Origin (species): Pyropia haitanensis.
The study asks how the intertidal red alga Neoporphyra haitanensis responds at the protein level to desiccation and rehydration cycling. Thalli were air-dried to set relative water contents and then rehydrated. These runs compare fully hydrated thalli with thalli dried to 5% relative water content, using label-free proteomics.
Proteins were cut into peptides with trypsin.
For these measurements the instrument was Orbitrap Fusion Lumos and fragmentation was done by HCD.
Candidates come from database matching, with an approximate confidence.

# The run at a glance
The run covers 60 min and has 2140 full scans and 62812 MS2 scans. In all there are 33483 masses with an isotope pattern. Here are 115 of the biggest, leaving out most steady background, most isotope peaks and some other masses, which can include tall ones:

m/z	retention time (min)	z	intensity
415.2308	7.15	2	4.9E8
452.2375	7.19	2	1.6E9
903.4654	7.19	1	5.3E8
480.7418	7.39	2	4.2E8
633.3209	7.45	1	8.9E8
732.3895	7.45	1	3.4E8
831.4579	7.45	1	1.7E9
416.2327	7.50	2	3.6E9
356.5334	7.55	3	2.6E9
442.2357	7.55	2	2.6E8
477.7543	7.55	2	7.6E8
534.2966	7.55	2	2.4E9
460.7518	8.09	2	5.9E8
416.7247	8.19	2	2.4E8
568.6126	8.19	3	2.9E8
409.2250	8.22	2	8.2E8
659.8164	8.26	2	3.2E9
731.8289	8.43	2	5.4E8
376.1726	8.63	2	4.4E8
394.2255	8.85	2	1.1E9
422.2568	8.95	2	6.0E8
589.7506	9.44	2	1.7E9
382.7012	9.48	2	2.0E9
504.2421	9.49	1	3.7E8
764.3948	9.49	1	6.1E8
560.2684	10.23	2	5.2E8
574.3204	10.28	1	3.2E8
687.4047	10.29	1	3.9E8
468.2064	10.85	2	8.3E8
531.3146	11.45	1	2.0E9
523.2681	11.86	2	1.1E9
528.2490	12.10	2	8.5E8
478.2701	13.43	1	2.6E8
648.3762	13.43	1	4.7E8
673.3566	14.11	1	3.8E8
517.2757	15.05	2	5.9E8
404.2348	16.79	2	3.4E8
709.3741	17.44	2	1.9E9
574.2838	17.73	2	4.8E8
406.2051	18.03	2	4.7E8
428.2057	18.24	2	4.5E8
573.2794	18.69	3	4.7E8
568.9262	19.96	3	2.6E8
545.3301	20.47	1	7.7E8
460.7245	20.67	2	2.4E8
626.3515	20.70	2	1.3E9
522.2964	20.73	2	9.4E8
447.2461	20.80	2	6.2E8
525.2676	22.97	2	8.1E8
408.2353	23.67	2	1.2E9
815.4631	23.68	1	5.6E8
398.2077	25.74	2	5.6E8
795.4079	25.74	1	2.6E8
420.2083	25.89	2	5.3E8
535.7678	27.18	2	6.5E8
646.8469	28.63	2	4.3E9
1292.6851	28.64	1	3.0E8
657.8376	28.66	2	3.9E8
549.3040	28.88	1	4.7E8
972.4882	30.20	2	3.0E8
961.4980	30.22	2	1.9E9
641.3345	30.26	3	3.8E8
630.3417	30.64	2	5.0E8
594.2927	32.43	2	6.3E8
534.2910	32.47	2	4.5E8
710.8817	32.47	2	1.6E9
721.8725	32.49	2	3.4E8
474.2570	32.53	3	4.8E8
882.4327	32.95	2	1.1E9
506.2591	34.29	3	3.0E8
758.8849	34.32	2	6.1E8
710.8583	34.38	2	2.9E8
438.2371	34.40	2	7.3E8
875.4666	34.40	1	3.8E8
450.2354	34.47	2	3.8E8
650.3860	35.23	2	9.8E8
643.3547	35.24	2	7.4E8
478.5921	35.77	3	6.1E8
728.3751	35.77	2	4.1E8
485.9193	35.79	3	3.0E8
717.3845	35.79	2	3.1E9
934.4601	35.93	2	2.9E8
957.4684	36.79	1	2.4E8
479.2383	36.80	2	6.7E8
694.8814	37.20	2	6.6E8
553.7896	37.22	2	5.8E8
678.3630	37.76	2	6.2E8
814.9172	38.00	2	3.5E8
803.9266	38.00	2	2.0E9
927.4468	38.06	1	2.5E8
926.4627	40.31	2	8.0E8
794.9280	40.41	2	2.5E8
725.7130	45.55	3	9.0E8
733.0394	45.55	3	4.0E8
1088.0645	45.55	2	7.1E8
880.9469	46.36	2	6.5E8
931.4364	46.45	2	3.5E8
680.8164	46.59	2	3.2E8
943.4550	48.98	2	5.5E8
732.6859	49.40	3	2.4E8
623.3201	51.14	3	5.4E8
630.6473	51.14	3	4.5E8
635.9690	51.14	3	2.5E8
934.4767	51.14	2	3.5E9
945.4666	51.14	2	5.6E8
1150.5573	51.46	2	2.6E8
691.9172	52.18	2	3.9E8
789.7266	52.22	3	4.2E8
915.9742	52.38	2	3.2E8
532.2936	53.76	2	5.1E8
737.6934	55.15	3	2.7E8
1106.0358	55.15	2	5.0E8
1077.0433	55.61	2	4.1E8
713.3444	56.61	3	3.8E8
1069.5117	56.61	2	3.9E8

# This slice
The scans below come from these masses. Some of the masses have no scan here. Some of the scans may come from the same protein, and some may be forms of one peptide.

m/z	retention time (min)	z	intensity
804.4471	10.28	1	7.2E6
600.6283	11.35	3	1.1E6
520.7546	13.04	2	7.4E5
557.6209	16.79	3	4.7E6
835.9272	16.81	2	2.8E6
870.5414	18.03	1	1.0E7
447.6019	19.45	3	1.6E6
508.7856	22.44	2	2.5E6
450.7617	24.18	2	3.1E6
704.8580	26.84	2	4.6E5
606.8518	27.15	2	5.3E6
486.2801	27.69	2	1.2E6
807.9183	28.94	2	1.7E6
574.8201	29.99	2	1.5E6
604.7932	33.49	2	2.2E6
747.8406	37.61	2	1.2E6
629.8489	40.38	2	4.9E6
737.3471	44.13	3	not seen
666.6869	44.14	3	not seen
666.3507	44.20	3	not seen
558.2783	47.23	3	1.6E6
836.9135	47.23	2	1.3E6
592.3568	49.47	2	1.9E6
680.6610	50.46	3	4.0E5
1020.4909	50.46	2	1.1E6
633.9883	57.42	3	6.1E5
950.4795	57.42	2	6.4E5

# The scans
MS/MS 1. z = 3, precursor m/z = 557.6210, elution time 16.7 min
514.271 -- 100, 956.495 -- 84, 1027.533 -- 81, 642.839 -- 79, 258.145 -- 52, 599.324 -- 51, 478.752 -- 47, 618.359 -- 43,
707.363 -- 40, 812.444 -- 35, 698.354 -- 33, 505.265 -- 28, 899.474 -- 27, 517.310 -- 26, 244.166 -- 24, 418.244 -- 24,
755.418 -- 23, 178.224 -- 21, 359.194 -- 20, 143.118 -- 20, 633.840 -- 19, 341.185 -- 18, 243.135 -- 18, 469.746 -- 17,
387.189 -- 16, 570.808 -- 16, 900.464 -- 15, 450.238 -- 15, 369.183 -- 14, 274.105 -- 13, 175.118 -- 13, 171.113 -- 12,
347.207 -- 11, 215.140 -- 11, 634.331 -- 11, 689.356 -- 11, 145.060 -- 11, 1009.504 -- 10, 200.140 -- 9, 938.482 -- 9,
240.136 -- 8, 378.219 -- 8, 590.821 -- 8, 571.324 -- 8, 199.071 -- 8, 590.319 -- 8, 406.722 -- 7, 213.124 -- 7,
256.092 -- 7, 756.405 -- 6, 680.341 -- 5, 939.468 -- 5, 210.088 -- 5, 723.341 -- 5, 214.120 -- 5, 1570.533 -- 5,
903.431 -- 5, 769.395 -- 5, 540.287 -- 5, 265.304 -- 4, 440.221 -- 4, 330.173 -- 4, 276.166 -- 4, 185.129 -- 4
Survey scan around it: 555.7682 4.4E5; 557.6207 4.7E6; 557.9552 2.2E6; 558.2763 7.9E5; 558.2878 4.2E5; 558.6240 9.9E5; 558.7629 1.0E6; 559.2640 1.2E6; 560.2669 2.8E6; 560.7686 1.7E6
Peak annotations: y1 = 175.118, y2 = 276.166, y3 = 347.207, y4 = 418.244, y5 = 517.310, y6 = 618.359, y7 = 755.418, y7^2 = 378.219, y8 = 812.444, y8^2 = 406.722, y9 = 899.474, y9^2 = 450.238, y10 = 956.495, y10^2 = 478.752, y11 = 1027.533, y11^2 = 514.271, y12^2 = 570.808, y13^2 = 599.324, y14^2 = 642.839, y15^2 = 707.363, b2 = 145.060, b3 = 258.145, b4 = 387.189, b16^2 = 698.354, y3-NH3 = 330.173, y10-H2O = 938.482, y10-NH3 = 939.468, y10-H2O^2 = 469.746, y11-H2O = 1009.504, y11-H2O^2 = 505.265, y13-H2O^2 = 590.319, y14-H2O^2 = 633.840, y14-NH3^2 = 634.331, b3-H2O = 240.136, b4-H2O = 369.183, a4 = 359.194, internal GL-CO = 143.118, internal GL = 171.113, internal IA = 185.129, internal LE-CO = 215.140, internal LE = 243.135, internal ESG-H2O = 256.092, internal ESG = 274.105, y13-H2O^2 isotope = 590.821
Peptide call: SGLESGIAGSGHTVAATR (confidence 99%)

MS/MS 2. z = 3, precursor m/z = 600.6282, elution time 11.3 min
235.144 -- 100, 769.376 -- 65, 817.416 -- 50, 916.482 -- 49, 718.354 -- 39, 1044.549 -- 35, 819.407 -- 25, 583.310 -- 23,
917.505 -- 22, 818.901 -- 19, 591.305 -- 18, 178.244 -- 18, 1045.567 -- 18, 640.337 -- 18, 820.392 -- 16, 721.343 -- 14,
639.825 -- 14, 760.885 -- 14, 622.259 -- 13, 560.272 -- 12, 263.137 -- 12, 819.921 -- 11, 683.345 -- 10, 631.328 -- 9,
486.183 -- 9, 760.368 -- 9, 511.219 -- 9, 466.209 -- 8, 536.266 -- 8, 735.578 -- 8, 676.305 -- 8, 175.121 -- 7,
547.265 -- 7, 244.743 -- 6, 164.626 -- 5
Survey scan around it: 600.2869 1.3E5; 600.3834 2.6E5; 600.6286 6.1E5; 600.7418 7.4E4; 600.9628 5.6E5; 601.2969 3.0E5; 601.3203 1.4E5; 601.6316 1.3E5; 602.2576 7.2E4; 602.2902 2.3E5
Peak annotations: y1 = 175.121, y5 = 560.272, y6 = 631.328, y7 = 718.354, y8 = 817.416, y9 = 916.482, y10 = 1044.549, y11^2 = 591.305, y12^2 = 639.825, y13^2 = 683.345, y15^2 = 769.376, y16^2 = 818.901, b2 = 263.137, b14^2 = 721.343, y15-H2O^2 = 760.368, a2 = 235.144, y16^2 isotope = 819.407
Peptide call: YVGDSPHQVVSASNSPR (confidence 99%)

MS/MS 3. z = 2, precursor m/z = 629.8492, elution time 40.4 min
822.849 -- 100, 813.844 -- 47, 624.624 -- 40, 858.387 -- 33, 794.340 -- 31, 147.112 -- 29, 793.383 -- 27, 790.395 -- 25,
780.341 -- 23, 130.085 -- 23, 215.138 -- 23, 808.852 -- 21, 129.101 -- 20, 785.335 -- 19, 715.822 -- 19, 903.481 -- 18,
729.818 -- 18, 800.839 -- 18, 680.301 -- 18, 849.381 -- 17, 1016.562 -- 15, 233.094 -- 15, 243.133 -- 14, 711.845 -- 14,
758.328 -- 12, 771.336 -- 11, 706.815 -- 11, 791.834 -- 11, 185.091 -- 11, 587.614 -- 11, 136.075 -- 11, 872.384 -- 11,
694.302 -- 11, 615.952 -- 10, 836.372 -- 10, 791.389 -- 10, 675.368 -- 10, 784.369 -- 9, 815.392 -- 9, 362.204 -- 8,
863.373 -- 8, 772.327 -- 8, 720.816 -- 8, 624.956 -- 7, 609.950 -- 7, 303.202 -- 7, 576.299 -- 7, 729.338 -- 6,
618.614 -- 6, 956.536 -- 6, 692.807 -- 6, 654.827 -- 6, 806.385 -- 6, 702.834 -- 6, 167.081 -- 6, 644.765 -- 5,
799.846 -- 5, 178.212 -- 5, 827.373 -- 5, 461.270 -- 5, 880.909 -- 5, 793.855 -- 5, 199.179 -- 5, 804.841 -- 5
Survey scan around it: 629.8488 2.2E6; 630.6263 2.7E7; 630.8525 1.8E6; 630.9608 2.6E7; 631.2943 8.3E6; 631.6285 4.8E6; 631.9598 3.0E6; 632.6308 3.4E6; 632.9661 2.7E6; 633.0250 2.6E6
Peak annotations: y1 = 147.112, y3 = 362.204, y4 = 461.270, y5 = 576.299, y6 = 675.368, y7 = 790.395, y8 = 903.481, y9 = 1016.562, b2 = 243.133, y1-H2O = 129.101, y1-NH3 = 130.085, a2 = 215.138
Peptide call: EILIDVDVTNK (confidence 99%)

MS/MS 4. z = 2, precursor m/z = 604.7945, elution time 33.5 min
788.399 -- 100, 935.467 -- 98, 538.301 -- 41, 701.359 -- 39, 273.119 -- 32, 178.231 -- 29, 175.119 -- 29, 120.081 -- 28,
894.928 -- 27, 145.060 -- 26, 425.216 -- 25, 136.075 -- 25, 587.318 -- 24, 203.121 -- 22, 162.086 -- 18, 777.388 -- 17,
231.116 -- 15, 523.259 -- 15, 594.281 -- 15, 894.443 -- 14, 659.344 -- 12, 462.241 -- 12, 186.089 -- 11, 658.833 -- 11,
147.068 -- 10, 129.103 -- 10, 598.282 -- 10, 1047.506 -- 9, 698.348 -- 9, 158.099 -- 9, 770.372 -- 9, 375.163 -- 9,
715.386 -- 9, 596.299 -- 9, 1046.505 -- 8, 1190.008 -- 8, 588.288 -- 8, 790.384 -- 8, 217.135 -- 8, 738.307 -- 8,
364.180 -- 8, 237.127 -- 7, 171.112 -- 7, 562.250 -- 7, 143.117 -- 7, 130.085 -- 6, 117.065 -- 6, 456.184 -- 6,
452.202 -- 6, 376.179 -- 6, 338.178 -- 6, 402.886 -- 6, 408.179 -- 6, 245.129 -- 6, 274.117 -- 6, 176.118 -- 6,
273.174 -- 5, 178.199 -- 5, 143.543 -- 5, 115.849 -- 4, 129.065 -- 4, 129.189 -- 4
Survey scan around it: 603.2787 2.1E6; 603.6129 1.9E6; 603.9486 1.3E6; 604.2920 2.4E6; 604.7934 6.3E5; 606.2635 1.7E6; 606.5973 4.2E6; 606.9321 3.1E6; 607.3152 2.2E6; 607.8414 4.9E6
Peak annotations: y1 = 175.119, y2 = 338.178, y3 = 425.216, y4 = 538.301, y5 = 701.359, y6 = 788.399, y7 = 935.467, b2 = 145.060, b3 = 273.119, y6-H2O = 770.372, y8-NH3 = 1046.505, y8-H2O^2 = 523.259, a2 = 117.065, a3 = 245.129, internal GQ = 186.089, imm F = 120.081, imm Y = 136.075, y8-NH3 isotope = 1047.506
Peptide call: SGQFSYLSYR at M+1 (confidence 99%)

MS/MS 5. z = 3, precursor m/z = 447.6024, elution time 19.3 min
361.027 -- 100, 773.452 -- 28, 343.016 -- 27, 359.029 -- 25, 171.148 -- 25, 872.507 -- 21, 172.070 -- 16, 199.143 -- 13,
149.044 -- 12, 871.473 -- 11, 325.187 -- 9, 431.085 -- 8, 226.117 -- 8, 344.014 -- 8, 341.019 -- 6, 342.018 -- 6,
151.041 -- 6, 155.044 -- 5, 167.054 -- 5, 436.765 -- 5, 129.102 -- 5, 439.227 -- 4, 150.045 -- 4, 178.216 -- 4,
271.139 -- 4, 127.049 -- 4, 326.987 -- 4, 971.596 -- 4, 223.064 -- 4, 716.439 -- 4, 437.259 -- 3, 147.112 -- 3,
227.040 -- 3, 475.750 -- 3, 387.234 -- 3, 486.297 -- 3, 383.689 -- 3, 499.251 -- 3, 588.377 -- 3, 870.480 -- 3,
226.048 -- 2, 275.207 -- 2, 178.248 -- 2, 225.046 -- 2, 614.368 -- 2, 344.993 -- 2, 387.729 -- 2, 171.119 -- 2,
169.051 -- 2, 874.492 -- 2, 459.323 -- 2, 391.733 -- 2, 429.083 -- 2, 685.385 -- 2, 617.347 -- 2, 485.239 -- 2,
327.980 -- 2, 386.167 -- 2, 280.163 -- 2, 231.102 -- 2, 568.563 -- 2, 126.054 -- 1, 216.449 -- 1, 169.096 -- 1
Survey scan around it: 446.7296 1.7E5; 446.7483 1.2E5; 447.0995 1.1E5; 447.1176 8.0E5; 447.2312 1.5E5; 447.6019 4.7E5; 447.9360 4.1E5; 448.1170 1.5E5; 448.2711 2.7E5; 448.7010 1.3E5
Peak annotations: no assignments
Peptide call: unassigned

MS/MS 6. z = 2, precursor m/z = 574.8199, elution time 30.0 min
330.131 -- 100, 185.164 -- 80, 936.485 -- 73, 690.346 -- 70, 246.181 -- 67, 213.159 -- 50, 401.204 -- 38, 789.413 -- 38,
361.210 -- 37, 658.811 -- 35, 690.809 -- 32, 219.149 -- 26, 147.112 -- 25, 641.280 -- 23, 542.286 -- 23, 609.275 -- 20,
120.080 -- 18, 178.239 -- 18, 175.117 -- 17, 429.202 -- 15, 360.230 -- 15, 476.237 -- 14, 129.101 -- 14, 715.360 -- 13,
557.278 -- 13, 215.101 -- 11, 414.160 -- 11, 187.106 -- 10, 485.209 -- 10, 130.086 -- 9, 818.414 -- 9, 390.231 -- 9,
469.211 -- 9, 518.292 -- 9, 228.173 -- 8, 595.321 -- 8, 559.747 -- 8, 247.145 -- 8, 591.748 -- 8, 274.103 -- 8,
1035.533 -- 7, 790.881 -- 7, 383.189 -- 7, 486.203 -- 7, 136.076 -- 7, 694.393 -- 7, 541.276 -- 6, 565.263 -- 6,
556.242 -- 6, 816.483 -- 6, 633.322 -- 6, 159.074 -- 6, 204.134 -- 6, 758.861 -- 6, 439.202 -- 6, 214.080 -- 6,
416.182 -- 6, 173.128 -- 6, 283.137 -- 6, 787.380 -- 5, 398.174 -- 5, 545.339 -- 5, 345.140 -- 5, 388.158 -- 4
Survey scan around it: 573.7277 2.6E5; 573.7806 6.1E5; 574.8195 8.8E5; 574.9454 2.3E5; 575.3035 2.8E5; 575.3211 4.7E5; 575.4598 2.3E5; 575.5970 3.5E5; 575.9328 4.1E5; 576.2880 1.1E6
Peak annotations: y1 = 147.112, y2 = 204.134, y4 = 390.231, y5 = 518.292, y6 = 633.322, y7 = 690.346, y8 = 789.413, y9 = 936.485, y10 = 1035.533, b2 = 213.159, b3 = 360.230, y1-H2O = 129.101, y1-NH3 = 130.086, y2-NH3 = 187.106, a2 = 185.164, imm F = 120.080
Peptide call: LVFVGDQSVGK (confidence 99%)

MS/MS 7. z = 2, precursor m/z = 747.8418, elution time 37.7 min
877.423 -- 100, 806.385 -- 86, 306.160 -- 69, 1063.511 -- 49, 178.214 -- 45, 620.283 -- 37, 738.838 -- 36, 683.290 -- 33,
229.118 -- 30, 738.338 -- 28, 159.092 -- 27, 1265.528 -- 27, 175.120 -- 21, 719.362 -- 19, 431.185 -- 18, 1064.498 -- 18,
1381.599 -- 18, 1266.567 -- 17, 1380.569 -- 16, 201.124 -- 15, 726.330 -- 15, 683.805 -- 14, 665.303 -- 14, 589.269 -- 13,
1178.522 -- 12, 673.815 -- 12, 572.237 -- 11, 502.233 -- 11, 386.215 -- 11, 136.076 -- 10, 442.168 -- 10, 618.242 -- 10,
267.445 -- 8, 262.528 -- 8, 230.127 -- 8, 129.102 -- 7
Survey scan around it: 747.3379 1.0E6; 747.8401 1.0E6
Peak annotations: y1 = 175.120, y2 = 306.160, y5 = 620.283, y6 = 719.362, y7 = 806.385, y8 = 877.423, y9 = 1063.511, y10 = 1178.522, y12 = 1380.569, b2 = 229.118, b4 = 431.185, a2 = 201.124, precursor-H2O^2 = 738.338, precursor-NH3^2 = 738.838, imm W = 159.092
Peptide call: IDSDWASVQADMR at M+1 (confidence 99%)

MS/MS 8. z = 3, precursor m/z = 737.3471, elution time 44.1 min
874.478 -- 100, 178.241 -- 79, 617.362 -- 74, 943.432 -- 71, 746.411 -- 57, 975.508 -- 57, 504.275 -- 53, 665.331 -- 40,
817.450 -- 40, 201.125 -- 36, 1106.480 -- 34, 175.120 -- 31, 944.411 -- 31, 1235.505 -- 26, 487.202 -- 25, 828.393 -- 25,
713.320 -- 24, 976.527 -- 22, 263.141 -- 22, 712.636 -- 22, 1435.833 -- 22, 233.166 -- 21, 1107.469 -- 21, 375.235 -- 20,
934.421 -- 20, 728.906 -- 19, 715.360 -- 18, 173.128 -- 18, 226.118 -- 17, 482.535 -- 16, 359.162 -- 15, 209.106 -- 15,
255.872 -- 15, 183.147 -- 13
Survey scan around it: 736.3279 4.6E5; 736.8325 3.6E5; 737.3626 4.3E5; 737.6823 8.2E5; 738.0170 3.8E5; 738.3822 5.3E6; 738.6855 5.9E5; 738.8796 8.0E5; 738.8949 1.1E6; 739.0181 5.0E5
Peak annotations: y1 = 175.120, y3 = 375.235, y4 = 504.275, y5 = 617.362, y6 = 746.411, y7 = 817.450, y8 = 874.478, y9 = 975.508, b6 = 665.331, b7 = 828.393, b8 = 943.432, b9 = 1106.480, b10 = 1235.505, a2 = 201.125, internal HA = 209.106
Peptide call: DLEVHAYDYETGAELESLR (confidence 99%)

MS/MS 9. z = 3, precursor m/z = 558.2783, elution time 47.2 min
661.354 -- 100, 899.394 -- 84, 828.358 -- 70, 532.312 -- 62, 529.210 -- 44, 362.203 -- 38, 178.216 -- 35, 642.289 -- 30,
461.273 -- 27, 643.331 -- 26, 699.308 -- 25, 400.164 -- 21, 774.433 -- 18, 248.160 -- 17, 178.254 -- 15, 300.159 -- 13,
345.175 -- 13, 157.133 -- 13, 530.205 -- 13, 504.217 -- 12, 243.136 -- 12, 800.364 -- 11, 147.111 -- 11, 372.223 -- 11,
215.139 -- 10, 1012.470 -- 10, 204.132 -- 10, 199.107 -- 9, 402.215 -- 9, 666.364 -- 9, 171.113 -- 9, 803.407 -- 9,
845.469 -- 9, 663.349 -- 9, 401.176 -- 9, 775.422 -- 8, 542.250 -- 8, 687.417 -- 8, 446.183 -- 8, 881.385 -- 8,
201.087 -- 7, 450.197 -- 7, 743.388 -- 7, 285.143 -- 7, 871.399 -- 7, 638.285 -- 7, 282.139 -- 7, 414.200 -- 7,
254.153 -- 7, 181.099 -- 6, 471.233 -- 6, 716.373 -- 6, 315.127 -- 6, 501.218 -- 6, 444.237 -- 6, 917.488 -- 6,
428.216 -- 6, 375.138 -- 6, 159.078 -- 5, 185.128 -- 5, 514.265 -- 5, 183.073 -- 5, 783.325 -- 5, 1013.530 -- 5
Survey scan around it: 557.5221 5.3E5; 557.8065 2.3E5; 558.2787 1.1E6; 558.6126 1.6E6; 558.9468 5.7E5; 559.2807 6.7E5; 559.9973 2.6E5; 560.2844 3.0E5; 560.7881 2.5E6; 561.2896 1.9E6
Peak annotations: y1 = 147.111, y2 = 248.160, y3 = 362.203, y4 = 461.273, y5 = 532.312, y6 = 661.354, y7 = 774.433, y8 = 845.469, b3 = 400.164, b4 = 529.210, b5 = 642.289, b6 = 699.308, b7 = 828.358, b8 = 899.394, b8^2 = 450.197, b9 = 1012.470, y3-NH3 = 345.175, y4-NH3 = 444.237, y6-H2O = 643.331, y10-H2O = 1013.530, b8-H2O = 881.385, a8 = 871.399, internal AL-CO = 157.133, internal LG = 171.113, internal AL = 185.128, internal EA = 201.087, internal EL-CO = 215.139, internal EL = 243.136, internal EAVN = 414.200
Peptide call: DFHELGEALEAVNTK (confidence 99%)

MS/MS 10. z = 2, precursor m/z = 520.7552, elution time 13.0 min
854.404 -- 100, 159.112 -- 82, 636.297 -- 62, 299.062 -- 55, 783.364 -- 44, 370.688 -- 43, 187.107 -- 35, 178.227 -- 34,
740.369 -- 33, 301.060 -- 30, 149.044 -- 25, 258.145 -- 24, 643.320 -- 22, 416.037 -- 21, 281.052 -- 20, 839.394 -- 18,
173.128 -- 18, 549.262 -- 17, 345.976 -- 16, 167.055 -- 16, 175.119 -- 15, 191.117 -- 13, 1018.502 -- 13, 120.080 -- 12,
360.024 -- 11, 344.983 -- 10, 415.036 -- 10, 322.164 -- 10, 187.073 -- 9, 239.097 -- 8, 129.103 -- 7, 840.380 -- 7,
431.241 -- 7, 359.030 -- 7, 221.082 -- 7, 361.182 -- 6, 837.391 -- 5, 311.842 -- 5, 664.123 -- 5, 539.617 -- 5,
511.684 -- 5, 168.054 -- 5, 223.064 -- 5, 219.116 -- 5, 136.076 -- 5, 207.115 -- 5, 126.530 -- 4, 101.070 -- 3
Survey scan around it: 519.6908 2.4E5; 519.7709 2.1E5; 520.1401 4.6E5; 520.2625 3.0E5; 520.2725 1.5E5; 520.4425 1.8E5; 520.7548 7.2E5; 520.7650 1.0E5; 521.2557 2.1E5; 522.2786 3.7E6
Peak annotations: y1 = 175.119, y3 = 361.182, y5 = 549.262, y6 = 636.297, y7 = 783.364, y8 = 854.404, b2 = 187.107, b3 = 258.145, a2 = 159.112, internal AD = 187.073, imm F = 120.080
Peptide call: SVAFSSTADR (confidence 95%)

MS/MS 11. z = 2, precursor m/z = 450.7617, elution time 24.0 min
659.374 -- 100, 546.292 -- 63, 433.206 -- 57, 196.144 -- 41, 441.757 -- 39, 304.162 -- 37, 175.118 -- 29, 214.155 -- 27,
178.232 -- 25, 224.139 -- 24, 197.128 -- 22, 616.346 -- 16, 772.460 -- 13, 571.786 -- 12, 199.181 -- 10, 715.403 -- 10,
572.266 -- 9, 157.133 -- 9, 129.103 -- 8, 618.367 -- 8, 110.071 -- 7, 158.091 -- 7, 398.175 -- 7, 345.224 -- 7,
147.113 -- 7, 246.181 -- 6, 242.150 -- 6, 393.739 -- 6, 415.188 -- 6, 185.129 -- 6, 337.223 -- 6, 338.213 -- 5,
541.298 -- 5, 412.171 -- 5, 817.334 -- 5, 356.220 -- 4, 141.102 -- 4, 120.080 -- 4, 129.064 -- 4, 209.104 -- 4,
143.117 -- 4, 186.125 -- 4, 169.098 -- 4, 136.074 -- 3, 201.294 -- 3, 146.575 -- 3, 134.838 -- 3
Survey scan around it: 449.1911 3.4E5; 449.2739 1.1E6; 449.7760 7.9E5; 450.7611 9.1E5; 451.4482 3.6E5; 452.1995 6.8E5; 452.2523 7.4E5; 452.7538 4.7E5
Peak annotations: y1 = 175.118, y2 = 304.162, y3 = 433.206, y4 = 546.292, y5 = 659.374, y6 = 772.460, b2 = 242.150, y1-NH3 = 158.091, y3-H2O = 415.188, b2-H2O = 224.139, b3-H2O = 337.223, b3-NH3 = 338.213, a2 = 214.155, precursor-H2O^2 = 441.757, internal LIE = 356.220
Peptide call: QLLIEER (confidence 99%)

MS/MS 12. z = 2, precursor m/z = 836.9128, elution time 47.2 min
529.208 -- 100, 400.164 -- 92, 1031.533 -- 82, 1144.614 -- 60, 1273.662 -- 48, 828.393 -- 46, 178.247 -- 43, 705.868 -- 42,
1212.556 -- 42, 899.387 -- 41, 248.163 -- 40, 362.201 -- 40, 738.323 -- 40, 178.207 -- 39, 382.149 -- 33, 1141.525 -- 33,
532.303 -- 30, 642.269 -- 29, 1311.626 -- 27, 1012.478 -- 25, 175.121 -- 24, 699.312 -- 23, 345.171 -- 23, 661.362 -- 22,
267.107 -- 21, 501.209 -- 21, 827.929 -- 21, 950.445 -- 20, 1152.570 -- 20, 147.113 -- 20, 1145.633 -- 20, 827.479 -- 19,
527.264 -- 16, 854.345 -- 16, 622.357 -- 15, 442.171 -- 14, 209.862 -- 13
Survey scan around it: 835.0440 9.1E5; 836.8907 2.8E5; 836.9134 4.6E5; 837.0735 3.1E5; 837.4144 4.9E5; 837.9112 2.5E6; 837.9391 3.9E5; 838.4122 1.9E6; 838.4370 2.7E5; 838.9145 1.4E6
The same neutral mass as scan 9, in a different charge state and at about the same time. Shared peaks include that scan's b6, b8, b9, y1, y2, y3, y5 and y6.
Peak annotations: y1 = 147.113, y2 = 248.163, y3 = 362.201, y5 = 532.303, y6 = 661.362, y10 = 1031.533, y11 = 1144.614, y12 = 1273.662, y13^2 = 705.868, b3 = 400.164, b4 = 529.208, b6 = 699.312, b8 = 899.387, b9 = 1012.478, b10 = 1141.525, b11 = 1212.556, b12 = 1311.626, y3-NH3 = 345.171, b3-H2O = 382.149, a4 = 501.209, precursor-NH3^2 = 828.393, internal FHEL = 527.264
Peptide call: DFHELGEALEAVNTK (confidence 99%)

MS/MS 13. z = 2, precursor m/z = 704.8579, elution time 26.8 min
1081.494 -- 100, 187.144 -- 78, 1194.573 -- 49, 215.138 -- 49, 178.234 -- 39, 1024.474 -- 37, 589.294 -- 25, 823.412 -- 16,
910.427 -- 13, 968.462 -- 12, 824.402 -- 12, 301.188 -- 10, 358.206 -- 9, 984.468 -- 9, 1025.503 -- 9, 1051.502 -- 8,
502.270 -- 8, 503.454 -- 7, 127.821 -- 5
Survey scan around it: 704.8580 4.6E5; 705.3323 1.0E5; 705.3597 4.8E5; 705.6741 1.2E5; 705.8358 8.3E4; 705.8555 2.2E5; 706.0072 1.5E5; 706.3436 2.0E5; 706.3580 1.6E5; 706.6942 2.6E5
Peak annotations: y3 = 301.188, y4 = 358.206, y6 = 502.270, y7 = 589.294, y10 = 910.427, y12 = 1024.474, y13 = 1081.494, y14 = 1194.573, b2 = 215.138, b12 = 1051.502, a2 = 187.144
Peptide call: TLLGGGSSFSSGGPGK (confidence 99%)

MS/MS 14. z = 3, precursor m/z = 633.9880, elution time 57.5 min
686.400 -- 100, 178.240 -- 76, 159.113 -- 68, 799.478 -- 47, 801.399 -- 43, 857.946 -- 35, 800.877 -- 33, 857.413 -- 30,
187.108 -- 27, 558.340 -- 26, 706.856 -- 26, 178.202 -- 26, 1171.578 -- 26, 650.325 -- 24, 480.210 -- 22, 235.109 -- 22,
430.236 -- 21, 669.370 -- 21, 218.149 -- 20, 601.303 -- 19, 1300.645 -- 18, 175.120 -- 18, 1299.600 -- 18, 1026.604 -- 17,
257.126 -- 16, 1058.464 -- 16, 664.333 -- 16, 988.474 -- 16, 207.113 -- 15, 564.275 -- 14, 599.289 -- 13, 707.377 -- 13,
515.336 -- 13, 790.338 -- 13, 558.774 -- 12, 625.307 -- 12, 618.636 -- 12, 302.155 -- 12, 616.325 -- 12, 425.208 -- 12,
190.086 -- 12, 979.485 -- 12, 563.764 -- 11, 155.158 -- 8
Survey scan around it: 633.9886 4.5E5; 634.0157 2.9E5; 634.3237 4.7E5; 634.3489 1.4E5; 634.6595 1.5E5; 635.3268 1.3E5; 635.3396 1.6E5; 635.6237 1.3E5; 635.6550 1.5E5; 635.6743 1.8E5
Peak annotations: y2 = 218.149, y4 = 430.236, y9 = 1058.464, y10 = 1171.578, y12 = 1299.600, y12^2 = 650.325, y13^2 = 706.856, y15^2 = 800.877, y16^2 = 857.413, b2 = 187.108, b10 = 979.485, a2 = 159.113
Peptide call: SVIGMIGALDSYQLPDAK with a sodium ion in place of a proton (+21.982 Da) (unlocalised) (confidence 90%)

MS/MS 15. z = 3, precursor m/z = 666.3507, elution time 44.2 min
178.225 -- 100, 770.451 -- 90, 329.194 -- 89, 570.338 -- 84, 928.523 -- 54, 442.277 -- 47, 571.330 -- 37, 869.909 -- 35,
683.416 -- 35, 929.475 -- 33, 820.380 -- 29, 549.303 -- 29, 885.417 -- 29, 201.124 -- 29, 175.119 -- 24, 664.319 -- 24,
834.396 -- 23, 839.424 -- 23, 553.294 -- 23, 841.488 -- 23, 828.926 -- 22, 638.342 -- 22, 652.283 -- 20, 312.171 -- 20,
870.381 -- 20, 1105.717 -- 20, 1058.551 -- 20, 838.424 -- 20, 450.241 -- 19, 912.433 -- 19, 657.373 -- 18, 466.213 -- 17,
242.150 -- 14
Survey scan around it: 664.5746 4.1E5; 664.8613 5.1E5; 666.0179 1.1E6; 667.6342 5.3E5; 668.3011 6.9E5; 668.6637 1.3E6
Peak annotations: y1 = 175.119, y3 = 329.194, y4 = 442.277, y5 = 570.338, y6 = 683.416, y7 = 770.451, y8 = 841.488, y9 = 928.523, y16^2 = 828.926, b6 = 638.342, b8 = 838.424, y3-NH3 = 312.171, b4-H2O = 450.241, b5-H2O = 549.303, internal SL = 201.124, internal LQ = 242.150, b8 isotope = 839.424
Peptide call: EPLQVAEATESASLQLPGR at M+1 (confidence 99%)

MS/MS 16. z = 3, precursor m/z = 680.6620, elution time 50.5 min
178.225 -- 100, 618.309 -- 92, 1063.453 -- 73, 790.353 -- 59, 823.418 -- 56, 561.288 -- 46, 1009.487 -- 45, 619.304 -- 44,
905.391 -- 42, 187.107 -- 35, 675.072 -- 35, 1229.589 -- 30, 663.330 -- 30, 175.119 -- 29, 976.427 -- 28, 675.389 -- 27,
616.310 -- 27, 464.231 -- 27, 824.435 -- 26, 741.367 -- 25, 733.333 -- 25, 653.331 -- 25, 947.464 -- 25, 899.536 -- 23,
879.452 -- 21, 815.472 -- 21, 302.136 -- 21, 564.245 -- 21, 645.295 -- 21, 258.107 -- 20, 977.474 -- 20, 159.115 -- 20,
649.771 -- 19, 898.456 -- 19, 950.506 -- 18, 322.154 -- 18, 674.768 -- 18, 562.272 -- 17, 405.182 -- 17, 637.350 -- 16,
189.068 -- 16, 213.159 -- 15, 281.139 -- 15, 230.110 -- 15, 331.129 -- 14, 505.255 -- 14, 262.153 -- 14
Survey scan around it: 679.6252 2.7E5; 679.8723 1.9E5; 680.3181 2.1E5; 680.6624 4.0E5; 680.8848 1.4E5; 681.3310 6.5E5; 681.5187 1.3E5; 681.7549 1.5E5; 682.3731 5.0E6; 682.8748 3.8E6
Peak annotations: y1 = 175.119, y2 = 262.153, y4 = 464.231, y5 = 561.288, y5^2 = 281.139, y6 = 618.309, y7 = 733.333, y8 = 790.353, y9 = 905.391, y10 = 976.427, y11 = 1063.453, b3-H2O = 258.107, b4-H2O = 405.182, b6-H2O = 619.304, internal SADG = 331.129
Peptide call: SSTFITQLVSADGN(+0.98)GPAMSR (confidence 99%)

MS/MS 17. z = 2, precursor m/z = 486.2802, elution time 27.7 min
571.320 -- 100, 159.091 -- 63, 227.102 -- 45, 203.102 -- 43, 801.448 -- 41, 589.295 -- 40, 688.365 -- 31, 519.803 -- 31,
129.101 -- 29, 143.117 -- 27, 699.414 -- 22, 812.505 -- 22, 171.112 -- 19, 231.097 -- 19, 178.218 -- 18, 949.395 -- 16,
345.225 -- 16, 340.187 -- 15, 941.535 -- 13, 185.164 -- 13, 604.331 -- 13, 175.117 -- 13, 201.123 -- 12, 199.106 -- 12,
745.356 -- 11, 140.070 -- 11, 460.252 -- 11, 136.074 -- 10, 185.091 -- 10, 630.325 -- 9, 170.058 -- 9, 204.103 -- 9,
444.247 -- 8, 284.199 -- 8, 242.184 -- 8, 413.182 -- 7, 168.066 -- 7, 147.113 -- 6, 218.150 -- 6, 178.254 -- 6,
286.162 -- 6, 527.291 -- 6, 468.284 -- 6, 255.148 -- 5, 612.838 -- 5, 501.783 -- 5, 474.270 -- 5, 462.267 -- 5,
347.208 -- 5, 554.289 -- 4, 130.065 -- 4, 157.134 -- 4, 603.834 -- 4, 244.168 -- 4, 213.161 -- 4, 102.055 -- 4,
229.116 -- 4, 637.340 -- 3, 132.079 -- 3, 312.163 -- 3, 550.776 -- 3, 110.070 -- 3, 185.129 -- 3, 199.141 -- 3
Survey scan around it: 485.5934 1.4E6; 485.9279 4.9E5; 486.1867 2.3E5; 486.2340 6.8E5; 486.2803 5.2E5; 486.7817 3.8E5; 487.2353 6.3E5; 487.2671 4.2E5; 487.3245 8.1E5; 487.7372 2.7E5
Peak annotations: y1 = 175.117, y3 = 345.225, y4 = 460.252, y5 = 589.295, y6 = 688.365, y7 = 801.448, b2 = 171.112, b3 = 284.199, a2 = 143.117, imm E = 102.055
Peptide call: AVLVEDIGR (confidence 99%)

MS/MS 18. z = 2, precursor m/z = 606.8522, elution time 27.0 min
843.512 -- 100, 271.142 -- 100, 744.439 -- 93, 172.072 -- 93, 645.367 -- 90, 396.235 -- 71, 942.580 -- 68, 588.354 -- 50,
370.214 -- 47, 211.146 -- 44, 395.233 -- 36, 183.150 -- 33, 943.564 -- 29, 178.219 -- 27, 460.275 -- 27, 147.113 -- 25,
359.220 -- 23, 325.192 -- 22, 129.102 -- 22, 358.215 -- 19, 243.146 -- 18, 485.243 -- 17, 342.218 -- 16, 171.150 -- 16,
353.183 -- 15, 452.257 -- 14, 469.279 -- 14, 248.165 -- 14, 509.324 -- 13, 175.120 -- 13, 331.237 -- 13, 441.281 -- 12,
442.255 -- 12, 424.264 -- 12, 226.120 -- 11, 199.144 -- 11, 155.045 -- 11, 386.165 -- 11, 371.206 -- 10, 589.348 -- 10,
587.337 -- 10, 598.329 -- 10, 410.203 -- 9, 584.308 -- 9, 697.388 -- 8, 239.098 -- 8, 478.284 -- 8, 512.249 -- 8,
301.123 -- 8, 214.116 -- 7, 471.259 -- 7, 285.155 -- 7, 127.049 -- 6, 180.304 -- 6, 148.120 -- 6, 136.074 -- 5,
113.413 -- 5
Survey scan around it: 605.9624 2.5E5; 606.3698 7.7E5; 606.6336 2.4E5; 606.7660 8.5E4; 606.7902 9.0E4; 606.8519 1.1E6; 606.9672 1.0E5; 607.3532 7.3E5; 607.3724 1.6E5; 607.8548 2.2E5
Peak annotations: no assignments
Peptide call: not identified

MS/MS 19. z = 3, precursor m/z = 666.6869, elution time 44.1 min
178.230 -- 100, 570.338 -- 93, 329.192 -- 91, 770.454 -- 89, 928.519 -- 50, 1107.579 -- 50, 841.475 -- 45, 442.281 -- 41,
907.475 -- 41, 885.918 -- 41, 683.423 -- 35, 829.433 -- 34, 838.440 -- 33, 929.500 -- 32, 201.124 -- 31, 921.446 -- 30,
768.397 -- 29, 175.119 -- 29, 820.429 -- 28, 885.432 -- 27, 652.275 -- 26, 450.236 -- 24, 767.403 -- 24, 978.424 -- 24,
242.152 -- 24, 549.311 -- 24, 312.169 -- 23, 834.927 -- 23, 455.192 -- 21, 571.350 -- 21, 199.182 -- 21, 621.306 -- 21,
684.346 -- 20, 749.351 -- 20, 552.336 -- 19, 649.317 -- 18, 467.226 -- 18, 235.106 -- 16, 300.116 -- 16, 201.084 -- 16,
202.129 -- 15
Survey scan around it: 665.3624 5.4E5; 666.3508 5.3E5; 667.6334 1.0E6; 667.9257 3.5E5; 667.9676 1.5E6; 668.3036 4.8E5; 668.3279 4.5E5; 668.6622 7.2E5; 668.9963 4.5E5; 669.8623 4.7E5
Peak annotations: y1 = 175.119, y3 = 329.192, y4 = 442.281, y5 = 570.338, y6 = 683.423, y7 = 770.454, y8 = 841.475, y9 = 928.519, b7 = 767.403, b8 = 838.440, y3-NH3 = 312.169, b4-H2O = 450.236, b5-H2O = 549.311, b8-H2O = 820.429, internal SL = 201.124, internal LQ = 242.152
Peptide call: EPLQVAEATESASLQLPGR at M+2 (confidence 99%)

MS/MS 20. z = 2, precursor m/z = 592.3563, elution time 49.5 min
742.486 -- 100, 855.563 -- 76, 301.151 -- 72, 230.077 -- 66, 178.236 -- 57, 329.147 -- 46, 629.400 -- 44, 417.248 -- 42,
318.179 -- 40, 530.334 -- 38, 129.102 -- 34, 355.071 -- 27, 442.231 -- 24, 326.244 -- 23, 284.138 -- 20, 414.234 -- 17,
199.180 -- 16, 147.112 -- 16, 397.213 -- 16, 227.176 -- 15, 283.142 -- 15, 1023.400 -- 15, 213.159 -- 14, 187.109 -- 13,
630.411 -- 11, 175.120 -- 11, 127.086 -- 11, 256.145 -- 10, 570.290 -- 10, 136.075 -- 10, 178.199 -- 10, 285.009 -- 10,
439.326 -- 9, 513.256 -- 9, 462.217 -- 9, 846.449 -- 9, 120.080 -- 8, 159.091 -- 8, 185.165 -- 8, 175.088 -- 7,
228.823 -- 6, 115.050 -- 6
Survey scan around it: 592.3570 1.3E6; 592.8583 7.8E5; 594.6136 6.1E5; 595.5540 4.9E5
Peak annotations: y1 = 147.112, y3 = 318.179, y4 = 417.248, y5 = 530.334, y6 = 629.400, y7 = 742.486, y8 = 855.563, b2 = 115.050, b3 = 230.077, b4 = 329.147, b5 = 442.231, y1-H2O = 129.102, y3-NH3 = 301.151, a5 = 414.234, internal VI-CO = 185.165, internal IL-CO = 199.180, internal VI = 213.159, internal IL = 227.176, internal VIL = 326.244, internal ILVL = 439.326
Peptide call: GGDVILVLVGNK (confidence 99%)

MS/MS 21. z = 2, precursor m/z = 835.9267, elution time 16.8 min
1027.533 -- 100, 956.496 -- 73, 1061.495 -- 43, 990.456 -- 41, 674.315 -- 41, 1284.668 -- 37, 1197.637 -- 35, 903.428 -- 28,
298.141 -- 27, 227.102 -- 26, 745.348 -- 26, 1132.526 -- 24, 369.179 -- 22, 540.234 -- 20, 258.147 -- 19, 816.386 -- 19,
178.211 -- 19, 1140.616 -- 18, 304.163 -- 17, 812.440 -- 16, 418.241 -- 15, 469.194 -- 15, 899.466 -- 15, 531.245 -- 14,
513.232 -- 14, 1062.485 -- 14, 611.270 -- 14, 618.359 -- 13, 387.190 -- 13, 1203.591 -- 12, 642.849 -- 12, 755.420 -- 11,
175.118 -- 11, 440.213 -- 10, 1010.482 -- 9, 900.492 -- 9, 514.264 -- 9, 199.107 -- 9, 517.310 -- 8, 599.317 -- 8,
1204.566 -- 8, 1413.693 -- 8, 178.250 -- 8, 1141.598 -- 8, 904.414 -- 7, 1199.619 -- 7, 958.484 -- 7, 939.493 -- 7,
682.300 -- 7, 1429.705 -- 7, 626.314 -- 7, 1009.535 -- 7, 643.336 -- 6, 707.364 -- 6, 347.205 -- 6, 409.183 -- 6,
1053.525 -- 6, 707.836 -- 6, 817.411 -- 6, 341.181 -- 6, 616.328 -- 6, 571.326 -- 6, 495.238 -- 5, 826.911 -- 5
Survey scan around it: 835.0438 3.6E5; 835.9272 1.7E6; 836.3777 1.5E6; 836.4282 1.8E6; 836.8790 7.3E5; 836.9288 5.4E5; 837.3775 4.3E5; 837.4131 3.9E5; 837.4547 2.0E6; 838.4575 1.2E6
Same neutral mass as scan 1, at another charge and at about the same time. Shared peaks include scan 1's y8, y9, y10, y11, y11^2, y13^2, y14^2 and y15^2.
Peak annotations: y1 = 175.118, y3 = 347.205, y4 = 418.241, y5 = 517.310, y6 = 618.359, y7 = 755.420, y8 = 812.440, y9 = 899.466, y10 = 956.496, y11 = 1027.533, y11^2 = 514.264, y12 = 1140.616, y13 = 1197.637, y13^2 = 599.317, y14 = 1284.668, y14^2 = 642.849, y15 = 1413.693, y15^2 = 707.364, b3 = 258.147, b4 = 387.190, b6 = 531.245, y11-H2O = 1009.535, b4-H2O = 369.179, b6-H2O = 513.232, b7-H2O = 626.314, precursor-H2O^2 = 826.911
Peptide call: SGLESGIAGSGHTVAATR (confidence 99%)

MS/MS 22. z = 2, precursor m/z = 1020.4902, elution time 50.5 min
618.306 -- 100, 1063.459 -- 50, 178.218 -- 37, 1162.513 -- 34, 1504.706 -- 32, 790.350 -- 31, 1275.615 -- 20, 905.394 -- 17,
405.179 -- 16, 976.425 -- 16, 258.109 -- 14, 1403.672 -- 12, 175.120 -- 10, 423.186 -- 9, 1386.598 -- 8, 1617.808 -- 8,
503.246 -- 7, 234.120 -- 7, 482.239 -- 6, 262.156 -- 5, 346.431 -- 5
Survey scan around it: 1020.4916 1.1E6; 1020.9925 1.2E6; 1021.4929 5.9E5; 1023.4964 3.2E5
Same neutral mass as scan 16, in a different charge state and at about the same time. Recurring here: scan 16's y1, y2, y6, y8, y9, y10 and y11.
Peak annotations: y1 = 175.120, y2 = 262.156, y6 = 618.306, y8 = 790.350, y9 = 905.394, y10 = 976.425, y11 = 1063.459, y12 = 1162.513, y13 = 1275.615, y14 = 1403.672, y15 = 1504.706, y16 = 1617.808, b4 = 423.186, b3-H2O = 258.109, b4-H2O = 405.179
Peptide call: SSTFITQLVSADGN(+0.98)GPAMSR (confidence 98%)

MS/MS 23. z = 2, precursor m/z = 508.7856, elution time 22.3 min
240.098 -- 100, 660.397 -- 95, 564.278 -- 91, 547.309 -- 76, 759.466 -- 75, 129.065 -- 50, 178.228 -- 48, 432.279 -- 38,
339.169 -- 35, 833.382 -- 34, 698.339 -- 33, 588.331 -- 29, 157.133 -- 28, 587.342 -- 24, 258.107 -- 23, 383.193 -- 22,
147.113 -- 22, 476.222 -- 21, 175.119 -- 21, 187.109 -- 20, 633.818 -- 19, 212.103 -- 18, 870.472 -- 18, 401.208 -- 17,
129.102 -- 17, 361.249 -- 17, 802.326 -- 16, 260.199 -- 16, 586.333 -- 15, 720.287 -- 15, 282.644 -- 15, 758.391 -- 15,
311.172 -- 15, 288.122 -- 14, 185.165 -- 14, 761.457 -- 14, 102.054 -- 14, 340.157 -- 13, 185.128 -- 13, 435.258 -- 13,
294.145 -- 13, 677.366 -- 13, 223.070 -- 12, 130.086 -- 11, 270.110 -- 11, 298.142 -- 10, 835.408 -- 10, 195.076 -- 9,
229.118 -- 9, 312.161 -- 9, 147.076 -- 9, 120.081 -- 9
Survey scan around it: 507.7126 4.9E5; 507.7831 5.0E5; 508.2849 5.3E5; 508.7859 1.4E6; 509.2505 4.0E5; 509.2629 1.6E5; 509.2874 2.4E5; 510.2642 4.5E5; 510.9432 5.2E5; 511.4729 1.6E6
Peak annotations: y1 = 147.113, y2 = 260.199, y3 = 361.249, y4 = 432.279, y5 = 547.309, y6 = 660.397, y7 = 759.466, b2 = 258.107, b8 = 870.472, y1-H2O = 129.102, y1-NH3 = 130.086, y8-H2O^2 = 435.258, b2-H2O = 240.098, b3-H2O = 339.169, b3-NH3 = 340.157, a1 = 102.054, internal LD = 229.118, internal DAT-H2O = 270.110, internal DAT = 288.122, internal LDAT = 401.208
Peptide call: EQVLDATIK (confidence 99%)

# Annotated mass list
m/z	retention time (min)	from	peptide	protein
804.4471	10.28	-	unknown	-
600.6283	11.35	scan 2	YVGDSPHQVVSASNSPR	Uncharacterized protein (A0ACC3BQ43)
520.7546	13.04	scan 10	SVAFSSTADR	Uncharacterized protein (A0ACC3BQ43)
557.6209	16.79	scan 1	SGLESGIAGSGHTVAATR	Uncharacterized protein (A0ACC3BZK3)
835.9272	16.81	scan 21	SGLESGIAGSGHTVAATR	Uncharacterized protein (A0ACC3BZK3)
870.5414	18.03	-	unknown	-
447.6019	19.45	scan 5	unknown	-
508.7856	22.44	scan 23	EQVLDATIK	Uncharacterized protein (A0ACC3BZK3)
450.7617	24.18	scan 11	QLLIEER	Uncharacterized protein (A0ACC3BZK3)
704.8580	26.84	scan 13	TLLGGGSSFSSGGPGK	Uncharacterized protein (A0ACC3BP12)
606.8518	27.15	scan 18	unknown	-
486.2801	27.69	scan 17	AVLVEDIGR	Uncharacterized protein (A0ACC3BP12)
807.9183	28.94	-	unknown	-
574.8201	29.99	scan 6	LVFVGDQSVGK	Uncharacterized protein (A0ACC3BR54)
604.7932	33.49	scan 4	SGQFSYLSYR at M+1	Uncharacterized protein (A0ACC3BZK3)
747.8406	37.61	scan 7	IDSDWASVQADMR at M+1	Uncharacterized protein (A0ACC3BZK3)
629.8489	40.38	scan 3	EILIDVDVTNK	Uncharacterized protein (A0ACC3BZK3)
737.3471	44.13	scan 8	DLEVHAYDYETGAELESLR	Uncharacterized protein (A0ACC3BQ43)
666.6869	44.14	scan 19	EPLQVAEATESASLQLPGR at M+2	Uncharacterized protein (A0ACC3BQ43)
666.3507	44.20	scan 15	EPLQVAEATESASLQLPGR at M+1	Uncharacterized protein (A0ACC3BQ43)
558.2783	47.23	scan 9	DFHELGEALEAVNTK	Uncharacterized protein (A0ACC3BZK3)
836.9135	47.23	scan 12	DFHELGEALEAVNTK	Uncharacterized protein (A0ACC3BZK3)
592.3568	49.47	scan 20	GGDVILVLVGNK	Uncharacterized protein (A0ACC3BR54)
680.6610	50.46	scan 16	SSTFITQLVSADGN(+0.98)GPAMSR	Uncharacterized protein (A0ACC3BZK3)
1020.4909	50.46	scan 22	SSTFITQLVSADGN(+0.98)GPAMSR	Uncharacterized protein (A0ACC3BZK3)
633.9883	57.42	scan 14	SVIGMIGALDSYQLPDAK + a sodium ion in place of a proton (+21.982 Da) (site open)	Uncharacterized protein (A0ACC3BZK3)
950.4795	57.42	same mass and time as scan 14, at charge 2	SVIGMIGALDSYQLPDAK + a sodium ion in place of a proton (+21.982 Da) (site open)	Uncharacterized protein (A0ACC3BZK3)

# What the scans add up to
- Scans 1, 3, 4, 7, 9, 11, 12, 14, 16, 21, 22 and 23: 9 peptides of Uncharacterized protein (I4F81_005478, A0ACC3BZK3, Pyropia yezoensis). These scans cover residues 648-667, 688-698, 703-727, 758-770, 891-900, 931-948 and 970-993 of its 1024 residues.
- Scans 2, 8, 10, 15 and 19: 4 peptides of Uncharacterized protein (I4F81_002549, A0ACC3BQ43, Pyropia yezoensis). These scans cover residues 109-118, 163-179, 238-256 and 265-283 of its 333 residues.
- Scans 6 and 20: 2 peptides of Uncharacterized protein (I4F81_002814, A0ACC3BR54, Pyropia yezoensis). These scans cover residues 18-28 and 118-129 of its 219 residues.
- Scans 13 and 17: 2 peptides of Uncharacterized protein (I4F81_001935, A0ACC3BP12, Pyropia yezoensis). These scans cover residues 347-362 and 449-457 of its 522 residues.